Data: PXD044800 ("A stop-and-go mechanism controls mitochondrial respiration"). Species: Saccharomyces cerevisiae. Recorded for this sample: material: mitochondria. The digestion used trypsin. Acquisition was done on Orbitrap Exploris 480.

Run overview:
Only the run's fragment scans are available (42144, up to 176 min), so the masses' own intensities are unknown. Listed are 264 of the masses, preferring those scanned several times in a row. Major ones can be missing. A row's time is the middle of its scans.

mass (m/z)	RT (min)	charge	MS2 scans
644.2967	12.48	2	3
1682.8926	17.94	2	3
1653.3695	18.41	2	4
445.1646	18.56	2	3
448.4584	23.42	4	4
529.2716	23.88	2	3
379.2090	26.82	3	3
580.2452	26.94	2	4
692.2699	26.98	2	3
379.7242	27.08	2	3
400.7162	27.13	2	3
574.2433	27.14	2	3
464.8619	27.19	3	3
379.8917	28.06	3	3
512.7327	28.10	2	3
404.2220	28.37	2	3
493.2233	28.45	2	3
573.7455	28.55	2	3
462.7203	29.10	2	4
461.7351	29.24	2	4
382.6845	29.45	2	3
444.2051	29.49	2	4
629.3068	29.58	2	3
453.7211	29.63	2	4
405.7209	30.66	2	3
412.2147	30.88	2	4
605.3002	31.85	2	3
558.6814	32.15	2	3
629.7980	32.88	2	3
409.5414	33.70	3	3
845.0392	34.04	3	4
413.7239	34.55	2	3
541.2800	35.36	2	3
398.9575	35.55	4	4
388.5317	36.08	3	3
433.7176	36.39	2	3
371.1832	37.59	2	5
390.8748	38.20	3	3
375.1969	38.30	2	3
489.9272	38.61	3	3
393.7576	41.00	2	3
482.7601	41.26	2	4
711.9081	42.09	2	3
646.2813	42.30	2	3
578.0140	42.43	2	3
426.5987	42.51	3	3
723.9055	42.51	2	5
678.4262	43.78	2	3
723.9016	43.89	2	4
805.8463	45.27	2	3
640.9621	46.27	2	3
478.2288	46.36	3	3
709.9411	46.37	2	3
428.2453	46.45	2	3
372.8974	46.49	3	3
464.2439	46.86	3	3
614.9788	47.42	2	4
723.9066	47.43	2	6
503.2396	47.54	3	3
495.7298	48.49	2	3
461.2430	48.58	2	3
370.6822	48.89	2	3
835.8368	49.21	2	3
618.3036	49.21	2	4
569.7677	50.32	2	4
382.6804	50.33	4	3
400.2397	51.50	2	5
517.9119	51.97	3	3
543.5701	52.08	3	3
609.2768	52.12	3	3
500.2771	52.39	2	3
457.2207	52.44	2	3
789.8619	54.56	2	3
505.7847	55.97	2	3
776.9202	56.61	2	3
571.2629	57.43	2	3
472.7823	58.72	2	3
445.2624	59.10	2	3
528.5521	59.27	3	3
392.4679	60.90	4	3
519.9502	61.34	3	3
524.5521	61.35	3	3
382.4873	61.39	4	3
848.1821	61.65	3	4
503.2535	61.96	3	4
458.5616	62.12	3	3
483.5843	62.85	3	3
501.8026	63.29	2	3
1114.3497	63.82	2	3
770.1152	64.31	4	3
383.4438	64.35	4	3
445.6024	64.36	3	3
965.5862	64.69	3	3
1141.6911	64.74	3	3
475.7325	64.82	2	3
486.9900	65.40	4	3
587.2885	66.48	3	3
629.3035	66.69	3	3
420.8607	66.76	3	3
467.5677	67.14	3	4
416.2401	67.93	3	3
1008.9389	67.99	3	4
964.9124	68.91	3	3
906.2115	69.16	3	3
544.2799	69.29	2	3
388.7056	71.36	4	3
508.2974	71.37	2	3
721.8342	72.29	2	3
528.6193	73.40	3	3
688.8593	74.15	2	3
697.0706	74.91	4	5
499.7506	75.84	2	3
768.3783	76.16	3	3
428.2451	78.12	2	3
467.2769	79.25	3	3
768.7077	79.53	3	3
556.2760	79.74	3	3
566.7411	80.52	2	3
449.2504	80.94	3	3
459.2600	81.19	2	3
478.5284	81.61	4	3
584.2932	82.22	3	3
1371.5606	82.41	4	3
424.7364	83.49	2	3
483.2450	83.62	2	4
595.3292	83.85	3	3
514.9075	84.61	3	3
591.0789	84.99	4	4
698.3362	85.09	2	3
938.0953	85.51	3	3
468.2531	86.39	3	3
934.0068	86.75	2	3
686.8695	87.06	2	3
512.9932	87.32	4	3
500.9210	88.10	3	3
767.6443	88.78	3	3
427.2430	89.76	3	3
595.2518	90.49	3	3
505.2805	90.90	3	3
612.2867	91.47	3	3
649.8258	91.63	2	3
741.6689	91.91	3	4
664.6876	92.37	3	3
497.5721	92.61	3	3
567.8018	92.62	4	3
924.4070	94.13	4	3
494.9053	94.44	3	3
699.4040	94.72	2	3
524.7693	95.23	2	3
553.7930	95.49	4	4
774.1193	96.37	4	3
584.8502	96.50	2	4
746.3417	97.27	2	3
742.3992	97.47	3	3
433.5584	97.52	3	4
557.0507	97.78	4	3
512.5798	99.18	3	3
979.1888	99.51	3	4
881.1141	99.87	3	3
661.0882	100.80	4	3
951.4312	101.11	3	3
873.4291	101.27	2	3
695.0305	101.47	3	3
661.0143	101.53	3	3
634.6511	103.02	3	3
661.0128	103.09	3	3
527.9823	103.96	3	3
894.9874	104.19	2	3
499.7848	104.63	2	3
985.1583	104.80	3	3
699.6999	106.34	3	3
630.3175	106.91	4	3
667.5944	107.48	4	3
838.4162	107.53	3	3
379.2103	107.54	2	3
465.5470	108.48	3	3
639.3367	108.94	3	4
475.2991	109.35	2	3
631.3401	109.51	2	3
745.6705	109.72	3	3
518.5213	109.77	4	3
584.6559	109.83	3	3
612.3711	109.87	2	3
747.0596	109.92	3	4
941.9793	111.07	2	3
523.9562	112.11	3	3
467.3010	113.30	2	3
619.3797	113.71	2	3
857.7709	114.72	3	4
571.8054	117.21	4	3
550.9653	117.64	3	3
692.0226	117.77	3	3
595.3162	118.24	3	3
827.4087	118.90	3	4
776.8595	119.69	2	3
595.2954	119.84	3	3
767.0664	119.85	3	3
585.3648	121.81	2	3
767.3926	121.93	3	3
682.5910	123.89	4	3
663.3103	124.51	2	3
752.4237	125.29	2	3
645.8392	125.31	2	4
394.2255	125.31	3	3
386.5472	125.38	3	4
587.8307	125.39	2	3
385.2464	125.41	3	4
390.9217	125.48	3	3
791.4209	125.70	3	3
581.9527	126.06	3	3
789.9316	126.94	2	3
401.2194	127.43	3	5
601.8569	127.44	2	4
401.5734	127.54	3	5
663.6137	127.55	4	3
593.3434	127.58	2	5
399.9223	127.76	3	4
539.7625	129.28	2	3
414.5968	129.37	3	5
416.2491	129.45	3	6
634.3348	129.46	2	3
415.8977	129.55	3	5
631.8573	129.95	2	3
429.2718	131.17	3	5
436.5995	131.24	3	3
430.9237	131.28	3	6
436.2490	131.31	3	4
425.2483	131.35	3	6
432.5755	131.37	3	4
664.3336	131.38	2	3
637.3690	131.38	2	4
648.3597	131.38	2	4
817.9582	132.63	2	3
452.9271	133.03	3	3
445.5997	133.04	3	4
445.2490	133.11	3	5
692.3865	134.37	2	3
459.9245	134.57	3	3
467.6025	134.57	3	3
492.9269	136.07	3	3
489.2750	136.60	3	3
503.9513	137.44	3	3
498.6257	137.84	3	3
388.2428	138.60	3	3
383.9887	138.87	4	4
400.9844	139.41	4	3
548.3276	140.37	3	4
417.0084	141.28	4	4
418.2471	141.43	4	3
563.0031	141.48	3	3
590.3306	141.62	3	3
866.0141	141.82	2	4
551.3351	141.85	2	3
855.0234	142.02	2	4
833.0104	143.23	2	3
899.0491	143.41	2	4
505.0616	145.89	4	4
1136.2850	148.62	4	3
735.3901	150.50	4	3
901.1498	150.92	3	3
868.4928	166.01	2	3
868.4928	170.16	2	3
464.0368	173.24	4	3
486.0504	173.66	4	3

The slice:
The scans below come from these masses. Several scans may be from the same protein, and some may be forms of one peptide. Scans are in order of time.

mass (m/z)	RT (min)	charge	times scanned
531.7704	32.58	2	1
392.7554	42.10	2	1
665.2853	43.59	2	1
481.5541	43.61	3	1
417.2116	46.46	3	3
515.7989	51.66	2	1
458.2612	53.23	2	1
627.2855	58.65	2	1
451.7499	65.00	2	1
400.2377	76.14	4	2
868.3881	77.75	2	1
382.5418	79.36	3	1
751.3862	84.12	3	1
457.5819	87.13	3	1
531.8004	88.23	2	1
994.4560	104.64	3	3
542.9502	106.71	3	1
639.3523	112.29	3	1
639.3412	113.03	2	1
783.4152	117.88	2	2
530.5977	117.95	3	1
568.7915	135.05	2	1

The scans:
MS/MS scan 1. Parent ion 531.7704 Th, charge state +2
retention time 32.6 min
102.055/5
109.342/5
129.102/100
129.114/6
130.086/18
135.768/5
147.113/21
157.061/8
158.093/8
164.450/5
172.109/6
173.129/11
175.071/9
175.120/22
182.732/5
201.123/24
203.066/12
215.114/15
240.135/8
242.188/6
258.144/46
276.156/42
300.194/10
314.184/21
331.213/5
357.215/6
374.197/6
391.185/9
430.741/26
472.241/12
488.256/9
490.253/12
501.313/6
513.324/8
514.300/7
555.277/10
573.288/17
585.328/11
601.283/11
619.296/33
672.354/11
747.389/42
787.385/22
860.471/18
Candidate sequences:
  SDLKEVDEK (confidence 99%)
Assignments: 102.06 imm(E), 129.10 y1-H2O+, 130.09 y1-NH3+, 147.11 y1+, 175.07 a2+, 203.07 b2+, 242.19 int. LK, 258.14 y2-H2O+, 276.16 y2+, 357.22 int. DLK, 374.20 y6++, 391.19 y3+, 430.74 y7++, 472.24 y4-H2O+, 488.26 y8++, 490.25 y4+, 555.28 b5-H2O+, 573.29 b5+, 601.28 y5-H2O+, 619.30 y5+, 672.35 b6+, 747.39 y6+, 787.39 b7+, 860.47 y7+

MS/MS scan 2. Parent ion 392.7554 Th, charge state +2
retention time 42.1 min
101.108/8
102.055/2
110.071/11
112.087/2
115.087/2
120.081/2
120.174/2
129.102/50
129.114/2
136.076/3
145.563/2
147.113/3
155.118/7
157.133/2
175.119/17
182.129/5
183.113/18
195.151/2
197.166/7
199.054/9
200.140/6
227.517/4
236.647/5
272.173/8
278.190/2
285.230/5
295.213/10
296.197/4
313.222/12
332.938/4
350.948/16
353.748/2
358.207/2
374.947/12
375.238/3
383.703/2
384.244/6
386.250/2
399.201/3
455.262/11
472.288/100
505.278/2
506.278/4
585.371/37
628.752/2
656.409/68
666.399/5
Candidate sequences:
  KAIPSIR (confidence 99%)
Assignments: 101.11 a1+, 112.09 imm(R-NH3), 129.11 imm(R), 175.12 y1+, 182.13 b2-H2O+, 183.11 b2-NH3+, 200.14 b2+, 236.65 y4++, 285.23 a3+, 295.21 b3-H2O+, 296.20 b3-NH3+, 313.22 b3+, 358.21 y3-NH3+, 375.24 y3+, 384.24 precursor-NH3++, 455.26 y4-NH3+, 472.29 y4+, 585.37 y5+, 656.41 y6+

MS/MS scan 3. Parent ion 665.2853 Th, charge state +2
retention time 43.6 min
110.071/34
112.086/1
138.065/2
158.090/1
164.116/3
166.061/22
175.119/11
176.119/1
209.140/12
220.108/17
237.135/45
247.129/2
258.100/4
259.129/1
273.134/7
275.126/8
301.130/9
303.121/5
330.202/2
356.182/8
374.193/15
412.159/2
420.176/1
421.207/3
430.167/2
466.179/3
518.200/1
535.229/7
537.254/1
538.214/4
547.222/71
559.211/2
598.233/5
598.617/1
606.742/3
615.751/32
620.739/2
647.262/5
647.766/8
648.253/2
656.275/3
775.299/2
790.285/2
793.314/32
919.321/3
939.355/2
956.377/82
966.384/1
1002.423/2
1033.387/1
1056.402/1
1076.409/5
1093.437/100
Candidate sequences:
  VHHYEEC[Carbamidomethyl]AER (confidence 99%)
Assignments: 110.07 imm(H), 112.09 imm(R-NH3), 158.09 y1-NH3+, 175.12 y1+, 209.14 a2+, 237.14 b2+, 247.13 int. HH-CO, 273.13 int. HY-CO, 275.13 int. HH, 301.13 int. HY, 356.18 b3-H2O+, 374.19 b3+, 518.20 y4-NH3+, 535.23 y4+, 537.25 b4+, 538.21 y8-H2O++, 547.22 y8++, 559.21 int. HYEE, 606.74 y9-H2O++, 615.75 y9++, 656.28 precursor-H2O++, 775.30 y6-H2O+, 793.31 y6+, 939.36 y7-NH3+, 956.38 y7+, 1076.41 y8-NH3+, 1093.44 y8+

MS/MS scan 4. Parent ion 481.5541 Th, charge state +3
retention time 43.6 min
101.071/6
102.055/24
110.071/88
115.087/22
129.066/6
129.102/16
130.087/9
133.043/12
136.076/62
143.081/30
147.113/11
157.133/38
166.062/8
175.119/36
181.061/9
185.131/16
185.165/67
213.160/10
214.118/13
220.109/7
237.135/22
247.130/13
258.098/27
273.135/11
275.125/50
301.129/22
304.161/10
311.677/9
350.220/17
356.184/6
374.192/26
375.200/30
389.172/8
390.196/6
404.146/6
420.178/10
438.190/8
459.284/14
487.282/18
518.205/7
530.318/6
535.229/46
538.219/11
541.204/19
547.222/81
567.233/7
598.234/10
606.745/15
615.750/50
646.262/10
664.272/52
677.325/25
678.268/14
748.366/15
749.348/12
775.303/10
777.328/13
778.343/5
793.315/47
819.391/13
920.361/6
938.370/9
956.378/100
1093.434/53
Compared with scan 3, the neutral mass is about 113.08 Da heavier. The peaks in common include that scan's y1+, y4+, y6+, y7+, y8+, y8++ and y9++. Moved by the same mass: that scan's b2+ to 350.22 (b3+ here), b3+ to 487.28 (b4+ here).
Candidate sequences:
  LVHHYEEC[Carbamidomethyl]AER (confidence 99%)
Assignments: 102.06 imm(E), 110.07 imm(H), 133.04 imm(C(cam)), 136.08 imm(Y), 175.12 y1+, 185.17 a2+, 213.16 b2+, 237.14 int. VH, 247.13 int. HH-CO, 273.14 int. HY-CO, 275.13 int. HH, 301.13 int. HY, 304.16 y2+, 350.22 b3+, 374.19 int. VHH, 375.20 y3+, 390.20 b6++, 438.19 int. HHY, 459.28 a4+, 487.28 b4+, 518.21 y4-NH3+, 535.23 y4+, 538.22 y8-H2O++, 547.22 y8++, 567.23 int. HHYE, 606.75 y9-H2O++, 615.75 y9++, 646.26 y5-H2O+, 664.27 y5+, 775.30 y6-H2O+, 793.32 y6+, 938.37 y7-H2O+, 956.38 y7+, 1093.43 y8+

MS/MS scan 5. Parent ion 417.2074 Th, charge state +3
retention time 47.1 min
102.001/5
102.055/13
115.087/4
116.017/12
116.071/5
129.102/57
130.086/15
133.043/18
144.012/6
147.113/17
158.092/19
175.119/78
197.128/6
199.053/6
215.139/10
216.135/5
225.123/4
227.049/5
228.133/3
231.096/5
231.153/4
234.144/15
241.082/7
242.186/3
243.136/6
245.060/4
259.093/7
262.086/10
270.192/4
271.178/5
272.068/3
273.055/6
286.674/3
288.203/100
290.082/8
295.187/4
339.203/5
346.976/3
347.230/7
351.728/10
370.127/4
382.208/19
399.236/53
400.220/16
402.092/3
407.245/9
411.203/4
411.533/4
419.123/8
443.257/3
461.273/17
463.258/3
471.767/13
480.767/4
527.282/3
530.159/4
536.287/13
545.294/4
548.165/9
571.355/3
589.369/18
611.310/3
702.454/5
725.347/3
Candidate sequences:
  C[Carbamidomethyl]EEEIKNLSK (confidence 99%)
Assignments: 102.06 imm(E), 129.10 y1-H2O+, 130.09 y1-NH3+, 133.04 a1+, 147.11 y1+, 216.14 y2-H2O+, 234.14 y2+, 262.09 a2+, 272.07 b2-H2O+, 286.67 y5-NH3++, 290.08 b2+, 295.19 y5++, 347.23 y3+, 351.73 y6++, 407.25 y7-H2O++, 411.20 precursor-H2O+++, 411.53 precursor-NH3+++, 419.12 b3+, 443.26 y4-H2O+, 461.27 y4+, 471.77 y8-H2O++, 480.77 y8++, 530.16 b4-H2O+, 536.29 y9-H2O++, 545.29 y9++, 548.17 b4+, 571.36 y5-H2O+, 589.37 y5+, 702.45 y6+

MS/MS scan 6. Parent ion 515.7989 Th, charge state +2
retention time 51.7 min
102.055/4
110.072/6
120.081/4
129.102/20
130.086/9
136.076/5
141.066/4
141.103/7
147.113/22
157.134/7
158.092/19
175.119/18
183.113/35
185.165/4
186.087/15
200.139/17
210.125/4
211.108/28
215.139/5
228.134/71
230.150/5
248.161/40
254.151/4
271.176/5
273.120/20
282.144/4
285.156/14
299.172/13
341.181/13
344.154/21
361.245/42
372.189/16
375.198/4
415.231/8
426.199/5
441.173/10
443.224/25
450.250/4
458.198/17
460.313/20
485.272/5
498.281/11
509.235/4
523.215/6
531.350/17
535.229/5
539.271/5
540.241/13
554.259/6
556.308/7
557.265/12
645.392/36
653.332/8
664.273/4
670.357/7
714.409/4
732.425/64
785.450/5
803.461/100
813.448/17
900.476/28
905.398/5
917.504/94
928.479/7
Candidate sequences:
  INASNAVITK (confidence 99%)
Assignments: 129.10 y1-H2O+, 130.09 y1-NH3+, 147.11 y1+, 158.09 int. NA-CO, 186.09 int. NA, 200.14 a2+, 210.13 b2-H2O+, 211.11 b2-NH3+, 215.14 int. IT, 228.13 b2+, 230.15 y2-H2O+, 248.16 y2+, 271.18 a3+, 273.12 int. NAS, 282.14 b3-NH3+, 285.16 int. NAV, 299.17 b3+, 344.15 int. ASNA, 361.25 y3+, 372.19 int. SNAV, 450.25 y9-H2O++, 460.31 y4+, 531.35 y5+, 554.26 b6-NH3+, 645.39 y6+, 653.33 b7-NH3+, 670.36 b7+, 714.41 y7-H2O+, 732.43 y7+, 785.45 y8-H2O+, 803.46 y8+, 900.48 y9-NH3+, 917.50 y9+

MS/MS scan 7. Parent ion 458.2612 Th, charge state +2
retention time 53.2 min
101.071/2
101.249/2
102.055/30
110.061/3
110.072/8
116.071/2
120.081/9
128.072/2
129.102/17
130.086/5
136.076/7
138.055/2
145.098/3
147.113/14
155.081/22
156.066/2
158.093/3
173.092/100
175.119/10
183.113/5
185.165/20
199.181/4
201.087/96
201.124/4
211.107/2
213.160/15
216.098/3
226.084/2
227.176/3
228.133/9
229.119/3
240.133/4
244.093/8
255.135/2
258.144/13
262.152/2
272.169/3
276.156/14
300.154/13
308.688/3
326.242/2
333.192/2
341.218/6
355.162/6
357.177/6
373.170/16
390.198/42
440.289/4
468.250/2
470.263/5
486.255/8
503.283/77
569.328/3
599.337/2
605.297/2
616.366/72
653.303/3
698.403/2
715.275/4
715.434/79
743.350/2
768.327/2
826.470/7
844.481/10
Candidate sequences:
  AEVILNEK (confidence 99%)
Assignments: 102.06 imm(E), 129.10 y1-H2O+, 130.09 y1-NH3+, 147.11 y1+, 173.09 a2+, 185.17 int. VI-CO, 199.18 int. IL-CO, 201.09 b2+, 201.12 int. EV-CO, 211.11 int. EV-H2O, 213.16 int. VI, 216.10 int. NE-CO, 226.08 int. NE-H2O, 227.18 int. IL, 228.13 int. LN, 229.12 int. EV, 244.09 int. NE, 258.14 y2-H2O+, 276.16 y2+, 300.15 b3+, 308.69 y5++, 326.24 int. VIL, 341.22 int. ILN, 357.18 int. LNE, 373.17 y3-NH3+, 390.20 y3+, 440.29 int. VILN, 470.26 int. ILNE, 486.26 y4-NH3+, 503.28 y4+, 599.34 y5-NH3+, 616.37 y5+, 698.40 y6-NH3+, 715.43 y6+, 826.47 y7-H2O+, 844.48 y7+

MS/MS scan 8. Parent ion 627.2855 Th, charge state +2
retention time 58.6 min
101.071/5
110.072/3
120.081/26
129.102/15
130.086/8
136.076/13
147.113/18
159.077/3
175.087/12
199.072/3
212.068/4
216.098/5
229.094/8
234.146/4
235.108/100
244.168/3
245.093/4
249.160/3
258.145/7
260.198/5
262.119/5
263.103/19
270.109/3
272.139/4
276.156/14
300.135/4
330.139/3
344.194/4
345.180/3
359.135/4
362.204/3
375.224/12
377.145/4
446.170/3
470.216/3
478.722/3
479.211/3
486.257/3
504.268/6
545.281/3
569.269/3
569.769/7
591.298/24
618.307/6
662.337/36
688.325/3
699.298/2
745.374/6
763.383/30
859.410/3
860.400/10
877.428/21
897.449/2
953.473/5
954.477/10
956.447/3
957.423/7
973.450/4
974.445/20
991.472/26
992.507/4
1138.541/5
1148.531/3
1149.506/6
Candidate sequences:
  DFNNTASEVEK (confidence 99%)
Assignments: 120.08 imm(F), 129.10 y1-H2O+, 130.09 y1-NH3+, 147.11 y1+, 159.08 int. AS, 216.10 int. NT, 229.09 int. NN, 235.11 a2+, 245.09 b2-H2O+, 258.15 y2-H2O+, 262.12 int. FN, 263.10 b2+, 276.16 y2+, 330.14 int. NNT, 359.14 b3-H2O+, 375.22 y3+, 377.15 b3+, 486.26 y4-H2O+, 504.27 y4+, 569.77 y10++, 591.30 y5+, 662.34 y6+, 745.37 y7-H2O+, 763.38 y7+, 859.41 y8-H2O+, 860.40 y8-NH3+, 877.43 y8+, 973.45 y9-H2O+, 974.45 y9-NH3+, 991.47 y9+, 1138.54 y10+

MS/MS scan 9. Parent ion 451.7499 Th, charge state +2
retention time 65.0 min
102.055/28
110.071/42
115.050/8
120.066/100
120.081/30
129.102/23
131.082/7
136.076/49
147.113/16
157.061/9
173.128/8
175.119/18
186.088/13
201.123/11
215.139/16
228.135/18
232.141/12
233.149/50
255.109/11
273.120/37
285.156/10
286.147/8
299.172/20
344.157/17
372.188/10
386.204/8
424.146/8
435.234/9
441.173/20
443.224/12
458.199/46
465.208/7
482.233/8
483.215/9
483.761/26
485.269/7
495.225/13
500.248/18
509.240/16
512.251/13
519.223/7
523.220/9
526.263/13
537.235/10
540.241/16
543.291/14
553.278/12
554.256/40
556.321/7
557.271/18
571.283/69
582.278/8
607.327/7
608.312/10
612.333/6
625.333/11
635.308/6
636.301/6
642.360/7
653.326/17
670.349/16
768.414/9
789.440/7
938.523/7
Compared with scan 6, this peptide measures about 128.10 Da lighter. The peaks in common include that scan's b2+, b3+ and b7+. Moved by the same mass: that scan's y2+ to 120.07 (y1+ here), y3+ to 233.15 (y2+ here).
Candidate sequences:
  INASNAVIT (confidence 99%)
Assignments: 102.06 y1-H2O+, 120.07 y1+, 215.14 y2-H2O+, 228.14 b2+, 233.15 y2+, 255.11 int. NAS-H2O, 273.12 int. NAS, 285.16 int. NAV, 299.17 b3+, 344.16 int. ASNA, 372.19 int. SNAV, 386.20 b4+, 482.23 b5-H2O+, 483.22 b5-NH3+, 500.25 b5+, 543.29 a6+, 553.28 b6-H2O+, 554.26 b6-NH3+, 571.28 b6+, 642.36 a7+, 653.33 b7-NH3+, 670.35 b7+

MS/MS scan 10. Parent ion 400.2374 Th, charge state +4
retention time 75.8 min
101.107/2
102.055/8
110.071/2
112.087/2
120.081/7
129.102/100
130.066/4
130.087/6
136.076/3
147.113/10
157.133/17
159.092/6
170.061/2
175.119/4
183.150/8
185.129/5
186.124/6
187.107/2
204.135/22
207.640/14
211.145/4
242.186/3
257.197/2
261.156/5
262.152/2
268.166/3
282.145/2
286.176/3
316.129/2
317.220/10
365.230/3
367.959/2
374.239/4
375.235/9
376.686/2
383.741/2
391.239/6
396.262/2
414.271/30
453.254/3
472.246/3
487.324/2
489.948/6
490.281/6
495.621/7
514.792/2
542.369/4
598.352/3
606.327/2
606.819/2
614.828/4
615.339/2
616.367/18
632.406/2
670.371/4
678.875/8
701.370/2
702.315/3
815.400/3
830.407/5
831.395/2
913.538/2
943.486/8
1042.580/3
Candidate sequences:
  IKKWEEELKPLGK (confidence 99%)
Assignments: 101.11 imm(K), 102.06 imm(E), 129.10 y1-H2O+, 130.09 y1-NH3+, 147.11 y1+, 159.09 imm(W), 186.12 b4+++, 187.11 y2-NH3+, 204.14 y2+, 207.64 y4++, 242.19 b2+, 268.17 int. PLG, 317.22 y3+, 383.74 y7-H2O++, 396.26 y4-H2O+, 414.27 y4+, 472.25 b7++, 495.62 y12+++, 542.37 y5+, 606.33 y10-NH3++, 614.83 y10++, 670.37 y11-NH3++, 678.88 y11++, 913.54 y8+, 943.49 b7+, 1042.58 y9+

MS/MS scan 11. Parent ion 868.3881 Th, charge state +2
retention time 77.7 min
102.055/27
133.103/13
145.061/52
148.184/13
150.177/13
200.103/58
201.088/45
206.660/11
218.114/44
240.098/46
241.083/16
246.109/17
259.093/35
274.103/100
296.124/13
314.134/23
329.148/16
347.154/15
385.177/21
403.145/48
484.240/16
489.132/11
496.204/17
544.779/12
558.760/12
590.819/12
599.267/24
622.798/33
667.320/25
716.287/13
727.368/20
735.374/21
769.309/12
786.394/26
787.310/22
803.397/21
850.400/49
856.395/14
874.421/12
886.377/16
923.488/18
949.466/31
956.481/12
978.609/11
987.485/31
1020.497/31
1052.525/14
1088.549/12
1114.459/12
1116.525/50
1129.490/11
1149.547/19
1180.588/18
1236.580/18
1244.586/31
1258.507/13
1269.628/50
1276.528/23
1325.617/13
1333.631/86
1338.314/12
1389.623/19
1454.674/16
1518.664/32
Candidate sequences:
  SGEEPSEAVDKM[Oxidation]IEQA (confidence 99%)
Assignments: 102.06 imm(E), 145.06 b2+, 200.10 y2-H2O+, 201.09 y2-NH3+, 218.11 y2+, 241.08 int. EE-H2O, 246.11 a3+, 259.09 int. EE, 274.10 b3+, 296.12 int. EPS-H2O, 314.13 int. EPS, 329.15 y3-H2O+, 347.15 y3+, 403.15 b4+, 484.24 int. PSEAV, 599.27 int. PSEAVD, 667.32 y12++, 735.37 y6+, 769.31 b8-H2O+, 786.39 y7-CH4SO+, 787.31 b8+, 850.40 y7+, 886.38 b9+, 949.47 y8+, 1020.50 y9+, 1129.49 b11+, 1149.55 y10+, 1236.58 y11+, 1269.63 y12-CH4SO+, 1276.53 b12+, 1325.62 b13-CH4SO+, 1333.63 y12+, 1389.62 b13+, 1454.67 b14-CH4SO+, 1518.66 b14+

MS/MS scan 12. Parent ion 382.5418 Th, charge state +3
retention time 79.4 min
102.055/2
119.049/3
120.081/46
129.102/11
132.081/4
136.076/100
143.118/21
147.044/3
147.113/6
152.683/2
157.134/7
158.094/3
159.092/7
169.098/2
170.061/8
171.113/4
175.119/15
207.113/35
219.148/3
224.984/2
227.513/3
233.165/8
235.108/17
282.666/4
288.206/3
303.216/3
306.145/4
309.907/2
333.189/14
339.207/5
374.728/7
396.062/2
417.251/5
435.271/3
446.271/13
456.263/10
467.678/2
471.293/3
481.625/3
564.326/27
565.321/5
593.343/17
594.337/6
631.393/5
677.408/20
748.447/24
Candidate sequences:
  YAYAIFNKR (confidence 99%)
Assignments: 120.08 imm(F), 136.08 imm(Y), 158.09 y1-NH3+, 175.12 y1+, 207.11 a2+, 235.11 b2+, 282.67 y4++, 303.22 y2+, 306.15 int. AYA, 339.21 y5++, 374.73 y6++, 417.25 y3+, 456.26 y7++, 564.33 y4+, 677.41 y5+, 748.45 y6+

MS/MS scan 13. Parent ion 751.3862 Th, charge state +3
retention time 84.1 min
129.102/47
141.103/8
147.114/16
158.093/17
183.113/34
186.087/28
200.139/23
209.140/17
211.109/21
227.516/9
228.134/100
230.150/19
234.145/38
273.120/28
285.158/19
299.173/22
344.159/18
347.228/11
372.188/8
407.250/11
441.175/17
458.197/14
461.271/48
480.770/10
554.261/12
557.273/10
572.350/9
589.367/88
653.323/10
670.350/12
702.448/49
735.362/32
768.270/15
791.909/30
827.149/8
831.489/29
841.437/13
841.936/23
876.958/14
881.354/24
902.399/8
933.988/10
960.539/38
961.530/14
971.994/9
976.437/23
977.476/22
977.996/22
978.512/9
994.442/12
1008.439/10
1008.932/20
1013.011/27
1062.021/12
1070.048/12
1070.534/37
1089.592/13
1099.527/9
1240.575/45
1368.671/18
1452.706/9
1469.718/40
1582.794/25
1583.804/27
Relative to scan 5, this peptide measures about 1002.54 Da heavier. Shared peaks include that scan's y1+, y2+, y3+, y4+, y5+, y6+ and y8++.
Candidate sequences:
  INASNAVITKC[Trioxidation]EEEIKNLSK (confidence 90%)
Assignments: 129.10 y1-H2O+, 147.11 y1+, 158.09 int. NA-CO, 186.09 int. NA, 200.14 a2+, 211.11 b2-NH3+, 228.13 b2+, 230.15 int. TK, 234.15 y2+, 273.12 int. NAS, 285.16 int. NAV, 299.17 b3+, 344.16 int. ASNA, 347.23 y3+, 372.19 int. SNAV, 407.25 y7-H2O++, 461.27 y4+, 480.77 y8++, 554.26 b6-NH3+, 572.35 y5-NH3+, 589.37 y5+, 653.32 b7-NH3+, 670.35 b7+, 702.45 y6+, 735.36 y12++, 791.91 y13++, 831.49 y7+, 841.44 y14++, 841.94 y14++ M+1, 876.96 y15++, 933.99 y16++, 960.54 y8+, 977.48 y17++, 1013.01 y18++, 1070.05 y19++, 1089.59 y9+, 1240.58 y10+, 1368.67 y11+, 1452.71 y12-NH3+, 1469.72 y12+, 1582.79 y13+, 1583.80 y13+ M+1

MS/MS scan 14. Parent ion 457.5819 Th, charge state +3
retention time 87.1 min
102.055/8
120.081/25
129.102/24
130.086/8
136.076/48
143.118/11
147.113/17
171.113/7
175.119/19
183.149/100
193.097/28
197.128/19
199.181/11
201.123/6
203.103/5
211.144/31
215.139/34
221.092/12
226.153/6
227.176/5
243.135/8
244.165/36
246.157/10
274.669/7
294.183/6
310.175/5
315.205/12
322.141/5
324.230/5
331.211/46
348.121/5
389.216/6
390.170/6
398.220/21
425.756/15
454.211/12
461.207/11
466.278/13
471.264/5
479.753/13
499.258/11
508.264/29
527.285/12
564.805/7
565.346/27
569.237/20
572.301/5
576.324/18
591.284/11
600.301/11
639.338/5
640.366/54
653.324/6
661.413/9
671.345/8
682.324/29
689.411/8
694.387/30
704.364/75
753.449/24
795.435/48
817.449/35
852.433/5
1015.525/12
Candidate sequences:
  ELLGYTEVYKR (confidence 99%)
Assignments: 102.06 a1+, 136.08 imm(Y), 175.12 y1+, 215.14 a2+, 243.14 b2+, 322.14 int. GYT, 389.22 y6-H2O++, 398.22 y6++, 466.28 y3+, 479.75 y7++, 499.26 y8-H2O++, 508.26 y8++, 564.81 y9++, 565.35 y4+, 694.39 y5+, 795.44 y6+, 1015.53 y8+

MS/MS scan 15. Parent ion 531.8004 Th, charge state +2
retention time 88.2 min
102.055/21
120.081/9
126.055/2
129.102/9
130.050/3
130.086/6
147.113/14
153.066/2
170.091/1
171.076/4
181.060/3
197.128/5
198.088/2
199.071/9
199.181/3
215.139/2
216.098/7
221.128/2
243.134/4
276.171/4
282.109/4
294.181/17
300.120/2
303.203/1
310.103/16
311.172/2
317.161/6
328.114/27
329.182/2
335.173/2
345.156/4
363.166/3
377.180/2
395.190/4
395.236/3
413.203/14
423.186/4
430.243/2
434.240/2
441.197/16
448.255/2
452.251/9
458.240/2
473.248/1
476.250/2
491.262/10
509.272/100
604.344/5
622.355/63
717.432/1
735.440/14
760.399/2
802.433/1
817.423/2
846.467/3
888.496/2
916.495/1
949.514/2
Candidate sequences:
  ELLH[Oxidation]LFFK (confidence 50%)
  NTPIKAGSFK (confidence 10%)
The evidence is split between these peptides.
Assignments, assuming the first: 102.06 a1+, 120.08 imm(F), 129.10 y1-H2O+, 130.09 y1-NH3+, 147.11 y1+, 215.14 a2+, 243.13 b2+, 276.17 y2-H2O+, 294.18 y2+, 491.26 b4-H2O+, 509.27 b4+, 604.34 b5-H2O+, 622.36 b5+, 888.50 a7+, 916.50 b7+

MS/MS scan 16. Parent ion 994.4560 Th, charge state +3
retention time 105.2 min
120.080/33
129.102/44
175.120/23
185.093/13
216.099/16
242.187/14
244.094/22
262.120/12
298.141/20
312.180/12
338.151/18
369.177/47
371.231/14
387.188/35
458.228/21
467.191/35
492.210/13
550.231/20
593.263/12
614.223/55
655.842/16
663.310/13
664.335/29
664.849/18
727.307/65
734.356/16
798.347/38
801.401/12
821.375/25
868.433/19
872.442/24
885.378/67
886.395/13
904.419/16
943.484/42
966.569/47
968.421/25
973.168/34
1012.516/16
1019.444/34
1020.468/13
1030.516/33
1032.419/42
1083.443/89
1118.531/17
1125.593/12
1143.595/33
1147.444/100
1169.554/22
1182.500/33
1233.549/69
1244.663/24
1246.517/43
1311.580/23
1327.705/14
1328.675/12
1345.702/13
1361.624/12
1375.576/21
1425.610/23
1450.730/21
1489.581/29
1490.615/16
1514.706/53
Candidate sequences: none found

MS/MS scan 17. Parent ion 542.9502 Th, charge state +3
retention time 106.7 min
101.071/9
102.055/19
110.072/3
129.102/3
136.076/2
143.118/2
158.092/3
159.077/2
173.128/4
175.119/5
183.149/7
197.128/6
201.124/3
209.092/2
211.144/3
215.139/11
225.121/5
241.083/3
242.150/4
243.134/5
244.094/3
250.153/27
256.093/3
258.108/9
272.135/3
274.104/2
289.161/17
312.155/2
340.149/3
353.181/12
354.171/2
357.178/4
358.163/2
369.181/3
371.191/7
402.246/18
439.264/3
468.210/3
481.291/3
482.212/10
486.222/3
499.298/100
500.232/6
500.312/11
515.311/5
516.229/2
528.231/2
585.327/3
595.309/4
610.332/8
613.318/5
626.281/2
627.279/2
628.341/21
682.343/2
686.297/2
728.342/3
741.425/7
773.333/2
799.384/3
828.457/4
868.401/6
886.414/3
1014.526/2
Candidate sequences:
  ELQEIDASLEPLGGR (confidence 99%)
Assignments: 101.07 imm(Q), 102.06 a1+, 158.09 y1-NH3+, 159.08 int. AS, 173.13 int. SL-CO, 175.12 y1+, 183.15 int. PL-CO, 201.12 int. SL, 211.14 int. PL, 215.14 a2+, 225.12 b2-H2O+, 242.15 int. LQ, 243.13 b2+, 250.15 y5++, 256.09 int. DAS-H2O, 258.11 int. QE, 272.14 y3-NH3+, 274.10 int. DAS, 289.16 y3+, 340.15 int. EID-H2O, 353.18 b3-H2O+, 358.16 int. EID, 371.19 b3+, 402.25 y4+, 486.22 int. QEID, 499.30 y5+, 500.23 b4+, 585.33 a5+, 595.31 b5-H2O+, 610.33 y6-H2O+, 613.32 b5+, 628.34 y6+, 728.34 b6+, 741.43 y7+, 799.38 b7+, 828.46 y8+, 868.40 b8-H2O+, 886.41 b8+, 1014.53 y10+

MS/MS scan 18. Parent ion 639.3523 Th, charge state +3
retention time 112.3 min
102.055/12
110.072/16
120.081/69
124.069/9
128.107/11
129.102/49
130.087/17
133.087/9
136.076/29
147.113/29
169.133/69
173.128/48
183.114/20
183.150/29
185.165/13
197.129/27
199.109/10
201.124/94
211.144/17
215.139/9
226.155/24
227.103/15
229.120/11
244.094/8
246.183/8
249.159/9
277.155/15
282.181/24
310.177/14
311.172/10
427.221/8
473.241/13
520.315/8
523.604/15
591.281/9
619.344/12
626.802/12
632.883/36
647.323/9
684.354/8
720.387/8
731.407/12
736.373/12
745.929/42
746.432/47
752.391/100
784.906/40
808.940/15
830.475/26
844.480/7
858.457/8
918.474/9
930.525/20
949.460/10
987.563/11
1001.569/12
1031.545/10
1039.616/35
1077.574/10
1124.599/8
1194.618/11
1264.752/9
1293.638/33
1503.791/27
Candidate sequences:
  VTVIPITDKESFIYYK (confidence 99%)
Assignments: 102.06 imm(E), 120.08 imm(F), 129.10 y1-H2O+, 130.09 y1-NH3+, 136.08 imm(Y), 147.11 y1+, 173.13 a2+, 183.11 b2-H2O+, 183.15 int. IP-CO, 197.13 int. IT-H2O, 201.12 b2+, 211.14 int. IP, 215.14 int. IT, 249.16 int. IY-CO, 277.16 int. IY, 282.18 b3-H2O+, 310.18 y2+, 427.22 int. PITD, 473.24 y3+, 647.32 y10++, 684.35 int. PITDKE, 752.39 y12++, 808.94 y13++, 858.46 y14++, 949.46 y7+, 1077.57 y8+, 1293.64 y10+, 1503.79 y12+

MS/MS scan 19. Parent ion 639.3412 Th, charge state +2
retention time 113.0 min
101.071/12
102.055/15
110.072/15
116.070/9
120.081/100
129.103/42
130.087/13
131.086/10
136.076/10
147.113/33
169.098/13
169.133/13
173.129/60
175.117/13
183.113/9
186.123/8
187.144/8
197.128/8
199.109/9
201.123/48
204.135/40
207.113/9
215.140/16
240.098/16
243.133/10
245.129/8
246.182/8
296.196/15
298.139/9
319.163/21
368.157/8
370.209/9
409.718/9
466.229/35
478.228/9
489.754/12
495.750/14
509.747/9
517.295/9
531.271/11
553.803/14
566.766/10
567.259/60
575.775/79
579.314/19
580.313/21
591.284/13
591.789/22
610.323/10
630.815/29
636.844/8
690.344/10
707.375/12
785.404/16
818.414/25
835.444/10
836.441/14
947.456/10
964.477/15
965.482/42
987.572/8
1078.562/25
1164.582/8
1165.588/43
Candidate sequences:
  LSLEQQLFDGK (confidence 99%)
Assignments: 101.07 imm(Q), 102.06 imm(E), 120.08 imm(F), 129.10 y1-H2O+, 130.09 y1-NH3+, 147.11 y1+, 173.13 a2+, 183.11 b2-H2O+, 186.12 y2-H2O+, 201.12 b2+, 204.14 y2+, 215.14 int. LE-CO, 243.13 int. LE, 296.20 b3-H2O+, 319.16 y3+, 370.21 int. QQL, 466.23 y4+, 579.31 y5+, 690.34 y6-NH3+, 707.38 y6+, 818.41 y7-NH3+, 835.44 y7+, 947.46 y8-NH3+, 964.48 y8+, 1164.58 y10+

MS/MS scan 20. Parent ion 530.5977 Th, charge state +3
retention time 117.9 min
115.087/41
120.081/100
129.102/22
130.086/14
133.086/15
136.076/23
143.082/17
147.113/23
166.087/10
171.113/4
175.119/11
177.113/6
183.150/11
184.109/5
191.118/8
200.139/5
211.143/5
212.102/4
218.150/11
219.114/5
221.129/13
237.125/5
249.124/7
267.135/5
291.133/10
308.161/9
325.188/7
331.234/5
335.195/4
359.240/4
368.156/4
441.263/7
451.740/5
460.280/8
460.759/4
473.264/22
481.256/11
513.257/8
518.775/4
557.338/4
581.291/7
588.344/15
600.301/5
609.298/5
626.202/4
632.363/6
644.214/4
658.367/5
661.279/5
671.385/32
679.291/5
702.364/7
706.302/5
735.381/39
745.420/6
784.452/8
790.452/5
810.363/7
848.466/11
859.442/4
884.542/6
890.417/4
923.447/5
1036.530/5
Candidate sequences:
  AAFTYLINDPELAK, carrying an aluminium ion in place of three protons (+23.958 Da) at an undetermined site (confidence 90%)
Assignments: 115.09 a2+, 120.08 imm(F), 129.10 y1-H2O+, 130.09 y1-NH3+, 136.08 imm(Y), 143.08 b2+, 147.11 y1+, 191.12 int. AF-CO, 200.14 y2-H2O+, 218.15 y2+, 219.11 int. AF, 221.13 int. FT-CO, 249.12 int. FT, 331.23 y3+, 460.28 y4+, 518.78 y9++, 557.34 y5+, 600.30 y10++, 679.29 y6-NH3+, 810.36 y7+, 923.45 y8+, 1036.53 y9+

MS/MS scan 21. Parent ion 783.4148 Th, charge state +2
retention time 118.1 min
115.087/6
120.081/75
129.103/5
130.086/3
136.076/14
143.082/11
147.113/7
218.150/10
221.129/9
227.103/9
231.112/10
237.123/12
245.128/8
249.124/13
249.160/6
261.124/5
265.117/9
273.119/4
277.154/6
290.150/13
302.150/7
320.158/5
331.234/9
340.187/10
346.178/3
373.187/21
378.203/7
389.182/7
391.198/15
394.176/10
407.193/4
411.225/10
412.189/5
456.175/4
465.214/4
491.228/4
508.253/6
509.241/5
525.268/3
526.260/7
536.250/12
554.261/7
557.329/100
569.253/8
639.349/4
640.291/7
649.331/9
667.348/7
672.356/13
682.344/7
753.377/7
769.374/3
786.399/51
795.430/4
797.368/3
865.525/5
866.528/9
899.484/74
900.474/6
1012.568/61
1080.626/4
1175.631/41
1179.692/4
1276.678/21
Against scan 20, this peptide measures about 23.96 Da lighter. Recurring here: that scan's b2+, y1+, y2+, y3+ and y5+. Shifted by that mass: that scan's y7+ to 786.40, y8+ to 899.48, y9+ to 1012.57.
Candidate sequences:
  AAFTYLINDPELAK (confidence 99%)
Assignments: 115.09 a2+, 120.08 imm(F), 129.10 y1-H2O+, 130.09 y1-NH3+, 136.08 imm(Y), 143.08 b2+, 147.11 y1+, 218.15 y2+, 221.13 int. FT-CO, 227.10 int. PE, 231.11 int. FT-H2O, 237.12 int. TY-CO, 249.12 int. FT, 249.16 int. YL-CO, 265.12 int. TY, 277.15 int. YL, 290.15 b3+, 331.23 y3+, 340.19 int. PEL, 373.19 b4-H2O+, 378.20 int. TYL, 391.20 b4+, 394.18 int. FTY-H2O, 411.23 int. PELA, 412.19 int. FTY, 456.18 int. NDPE, 525.27 int. FTYL, 536.25 b5-H2O+, 554.26 b5+, 557.33 y5+, 639.35 a6+, 649.33 b6-H2O+, 667.35 b6+, 672.36 y6+, 769.37 y7-NH3+, 786.40 y7+, 899.48 y8+, 1012.57 y9+, 1175.63 y10+, 1276.68 y11+

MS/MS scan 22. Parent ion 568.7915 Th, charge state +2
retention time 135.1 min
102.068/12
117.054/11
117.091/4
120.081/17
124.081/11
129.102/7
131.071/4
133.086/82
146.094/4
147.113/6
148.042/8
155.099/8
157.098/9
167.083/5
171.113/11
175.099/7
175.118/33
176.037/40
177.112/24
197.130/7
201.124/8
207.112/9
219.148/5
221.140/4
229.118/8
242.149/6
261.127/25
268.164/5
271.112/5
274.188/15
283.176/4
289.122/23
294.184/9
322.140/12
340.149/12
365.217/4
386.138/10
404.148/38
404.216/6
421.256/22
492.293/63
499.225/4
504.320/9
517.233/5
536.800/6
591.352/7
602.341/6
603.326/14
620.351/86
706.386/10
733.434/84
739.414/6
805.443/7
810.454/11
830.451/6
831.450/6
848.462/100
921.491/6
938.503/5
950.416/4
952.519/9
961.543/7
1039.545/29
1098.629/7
Candidate sequences:
  [Formyl]-M[Oxidation]LDLQAFVR (confidence 90%)
Assignments: 120.08 imm(F), 148.04 a1+, 175.12 y1+, 176.04 b1+, 201.12 int. LD-CO, 229.12 int. LD, 242.15 int. LQ, 261.13 a2+, 271.11 b2-H2O+, 274.19 y2+, 289.12 b2+, 340.15 b3-CH4SO+, 386.14 b3-H2O+, 404.15 b3+, 421.26 y3+, 492.29 y4+, 499.23 b4-H2O+, 517.23 b4+, 603.33 y5-NH3+, 620.35 y5+, 733.43 y6+, 830.45 y7-H2O+, 831.45 y7-H2O+ M+1, 848.46 y7+, 961.54 y8+

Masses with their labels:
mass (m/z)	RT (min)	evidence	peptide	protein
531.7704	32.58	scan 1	SDLKEVDEK	MRPL40
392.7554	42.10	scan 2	KAIPSIR	MRPL40
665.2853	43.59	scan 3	VHHYEEC[Carbamidomethyl]AER	QCR6
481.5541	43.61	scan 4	LVHHYEEC[Carbamidomethyl]AER	QCR6
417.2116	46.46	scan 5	C[Carbamidomethyl]EEEIKNLSK	YME2
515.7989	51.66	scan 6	INASNAVITK	YME2
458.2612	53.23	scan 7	AEVILNEK	YME2
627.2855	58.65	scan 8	DFNNTASEVEK	CLD1
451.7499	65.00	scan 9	INASNAVIT	YME2
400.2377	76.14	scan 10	IKKWEEELKPLGK	YME2
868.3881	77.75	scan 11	SGEEPSEAVDKM[Oxidation]IEQA	YME2
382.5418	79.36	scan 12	YAYAIFNKR	CLD1
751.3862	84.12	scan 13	INASNAVITKC[Trioxidation]EEEIKNLSK	YME2
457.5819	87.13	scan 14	ELLGYTEVYKR	YDL183C
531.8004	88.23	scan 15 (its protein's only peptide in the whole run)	ELLH[Oxidation]LFFK (uncertain)	CAT8, if the peptide is right (rests on one peptide)
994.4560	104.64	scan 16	unlabelled	-
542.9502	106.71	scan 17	ELQEIDASLEPLGGR	YME2
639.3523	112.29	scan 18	VTVIPITDKESFIYYK	YDL183C
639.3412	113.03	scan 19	LSLEQQLFDGK	CLD1
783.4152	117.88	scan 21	AAFTYLINDPELAK	YME2
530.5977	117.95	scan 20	AAFTYLINDPELAK with an aluminium ion in place of three protons (+23.958 Da) (unlocalised)	YME2
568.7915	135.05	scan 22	[Formyl]-M[Oxidation]LDLQAFVR	YME2

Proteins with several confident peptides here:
- Scans 1 and 2: 2 peptides of Large ribosomal subunit protein uL24m (MRPL40, P36534). These scans cover residues 44-52 and 221-227 of its 297 residues.
- Scans 3 and 4: 2 peptides of Cytochrome b-c1 complex subunit 6, mitochondrial (QCR6, P00127). These scans cover residues 94-104 of its 147 residues.
- Scans 5, 6, 7, 9, 10, 11, 13, 17, 20, 21 and 22: 10 peptides of Mitochondrial escape protein 2 (YME2, P32843). These scans cover residues 637-668, 672-687, 770-783, 801-813 and 831-850 of its 850 residues.
- Scans 8, 12 and 19: 3 peptides of Cardiolipin-specific deacylase 1, mitochondrial (CLD1, P53264). These scans cover residues 264-274, 335-343 and 362-372 of its 445 residues.
- Scans 14 and 18: 2 peptides of Uncharacterized protein YDL183C (YDL183C, P48569). These scans cover residues 44-59 and 252-262 of its 320 residues.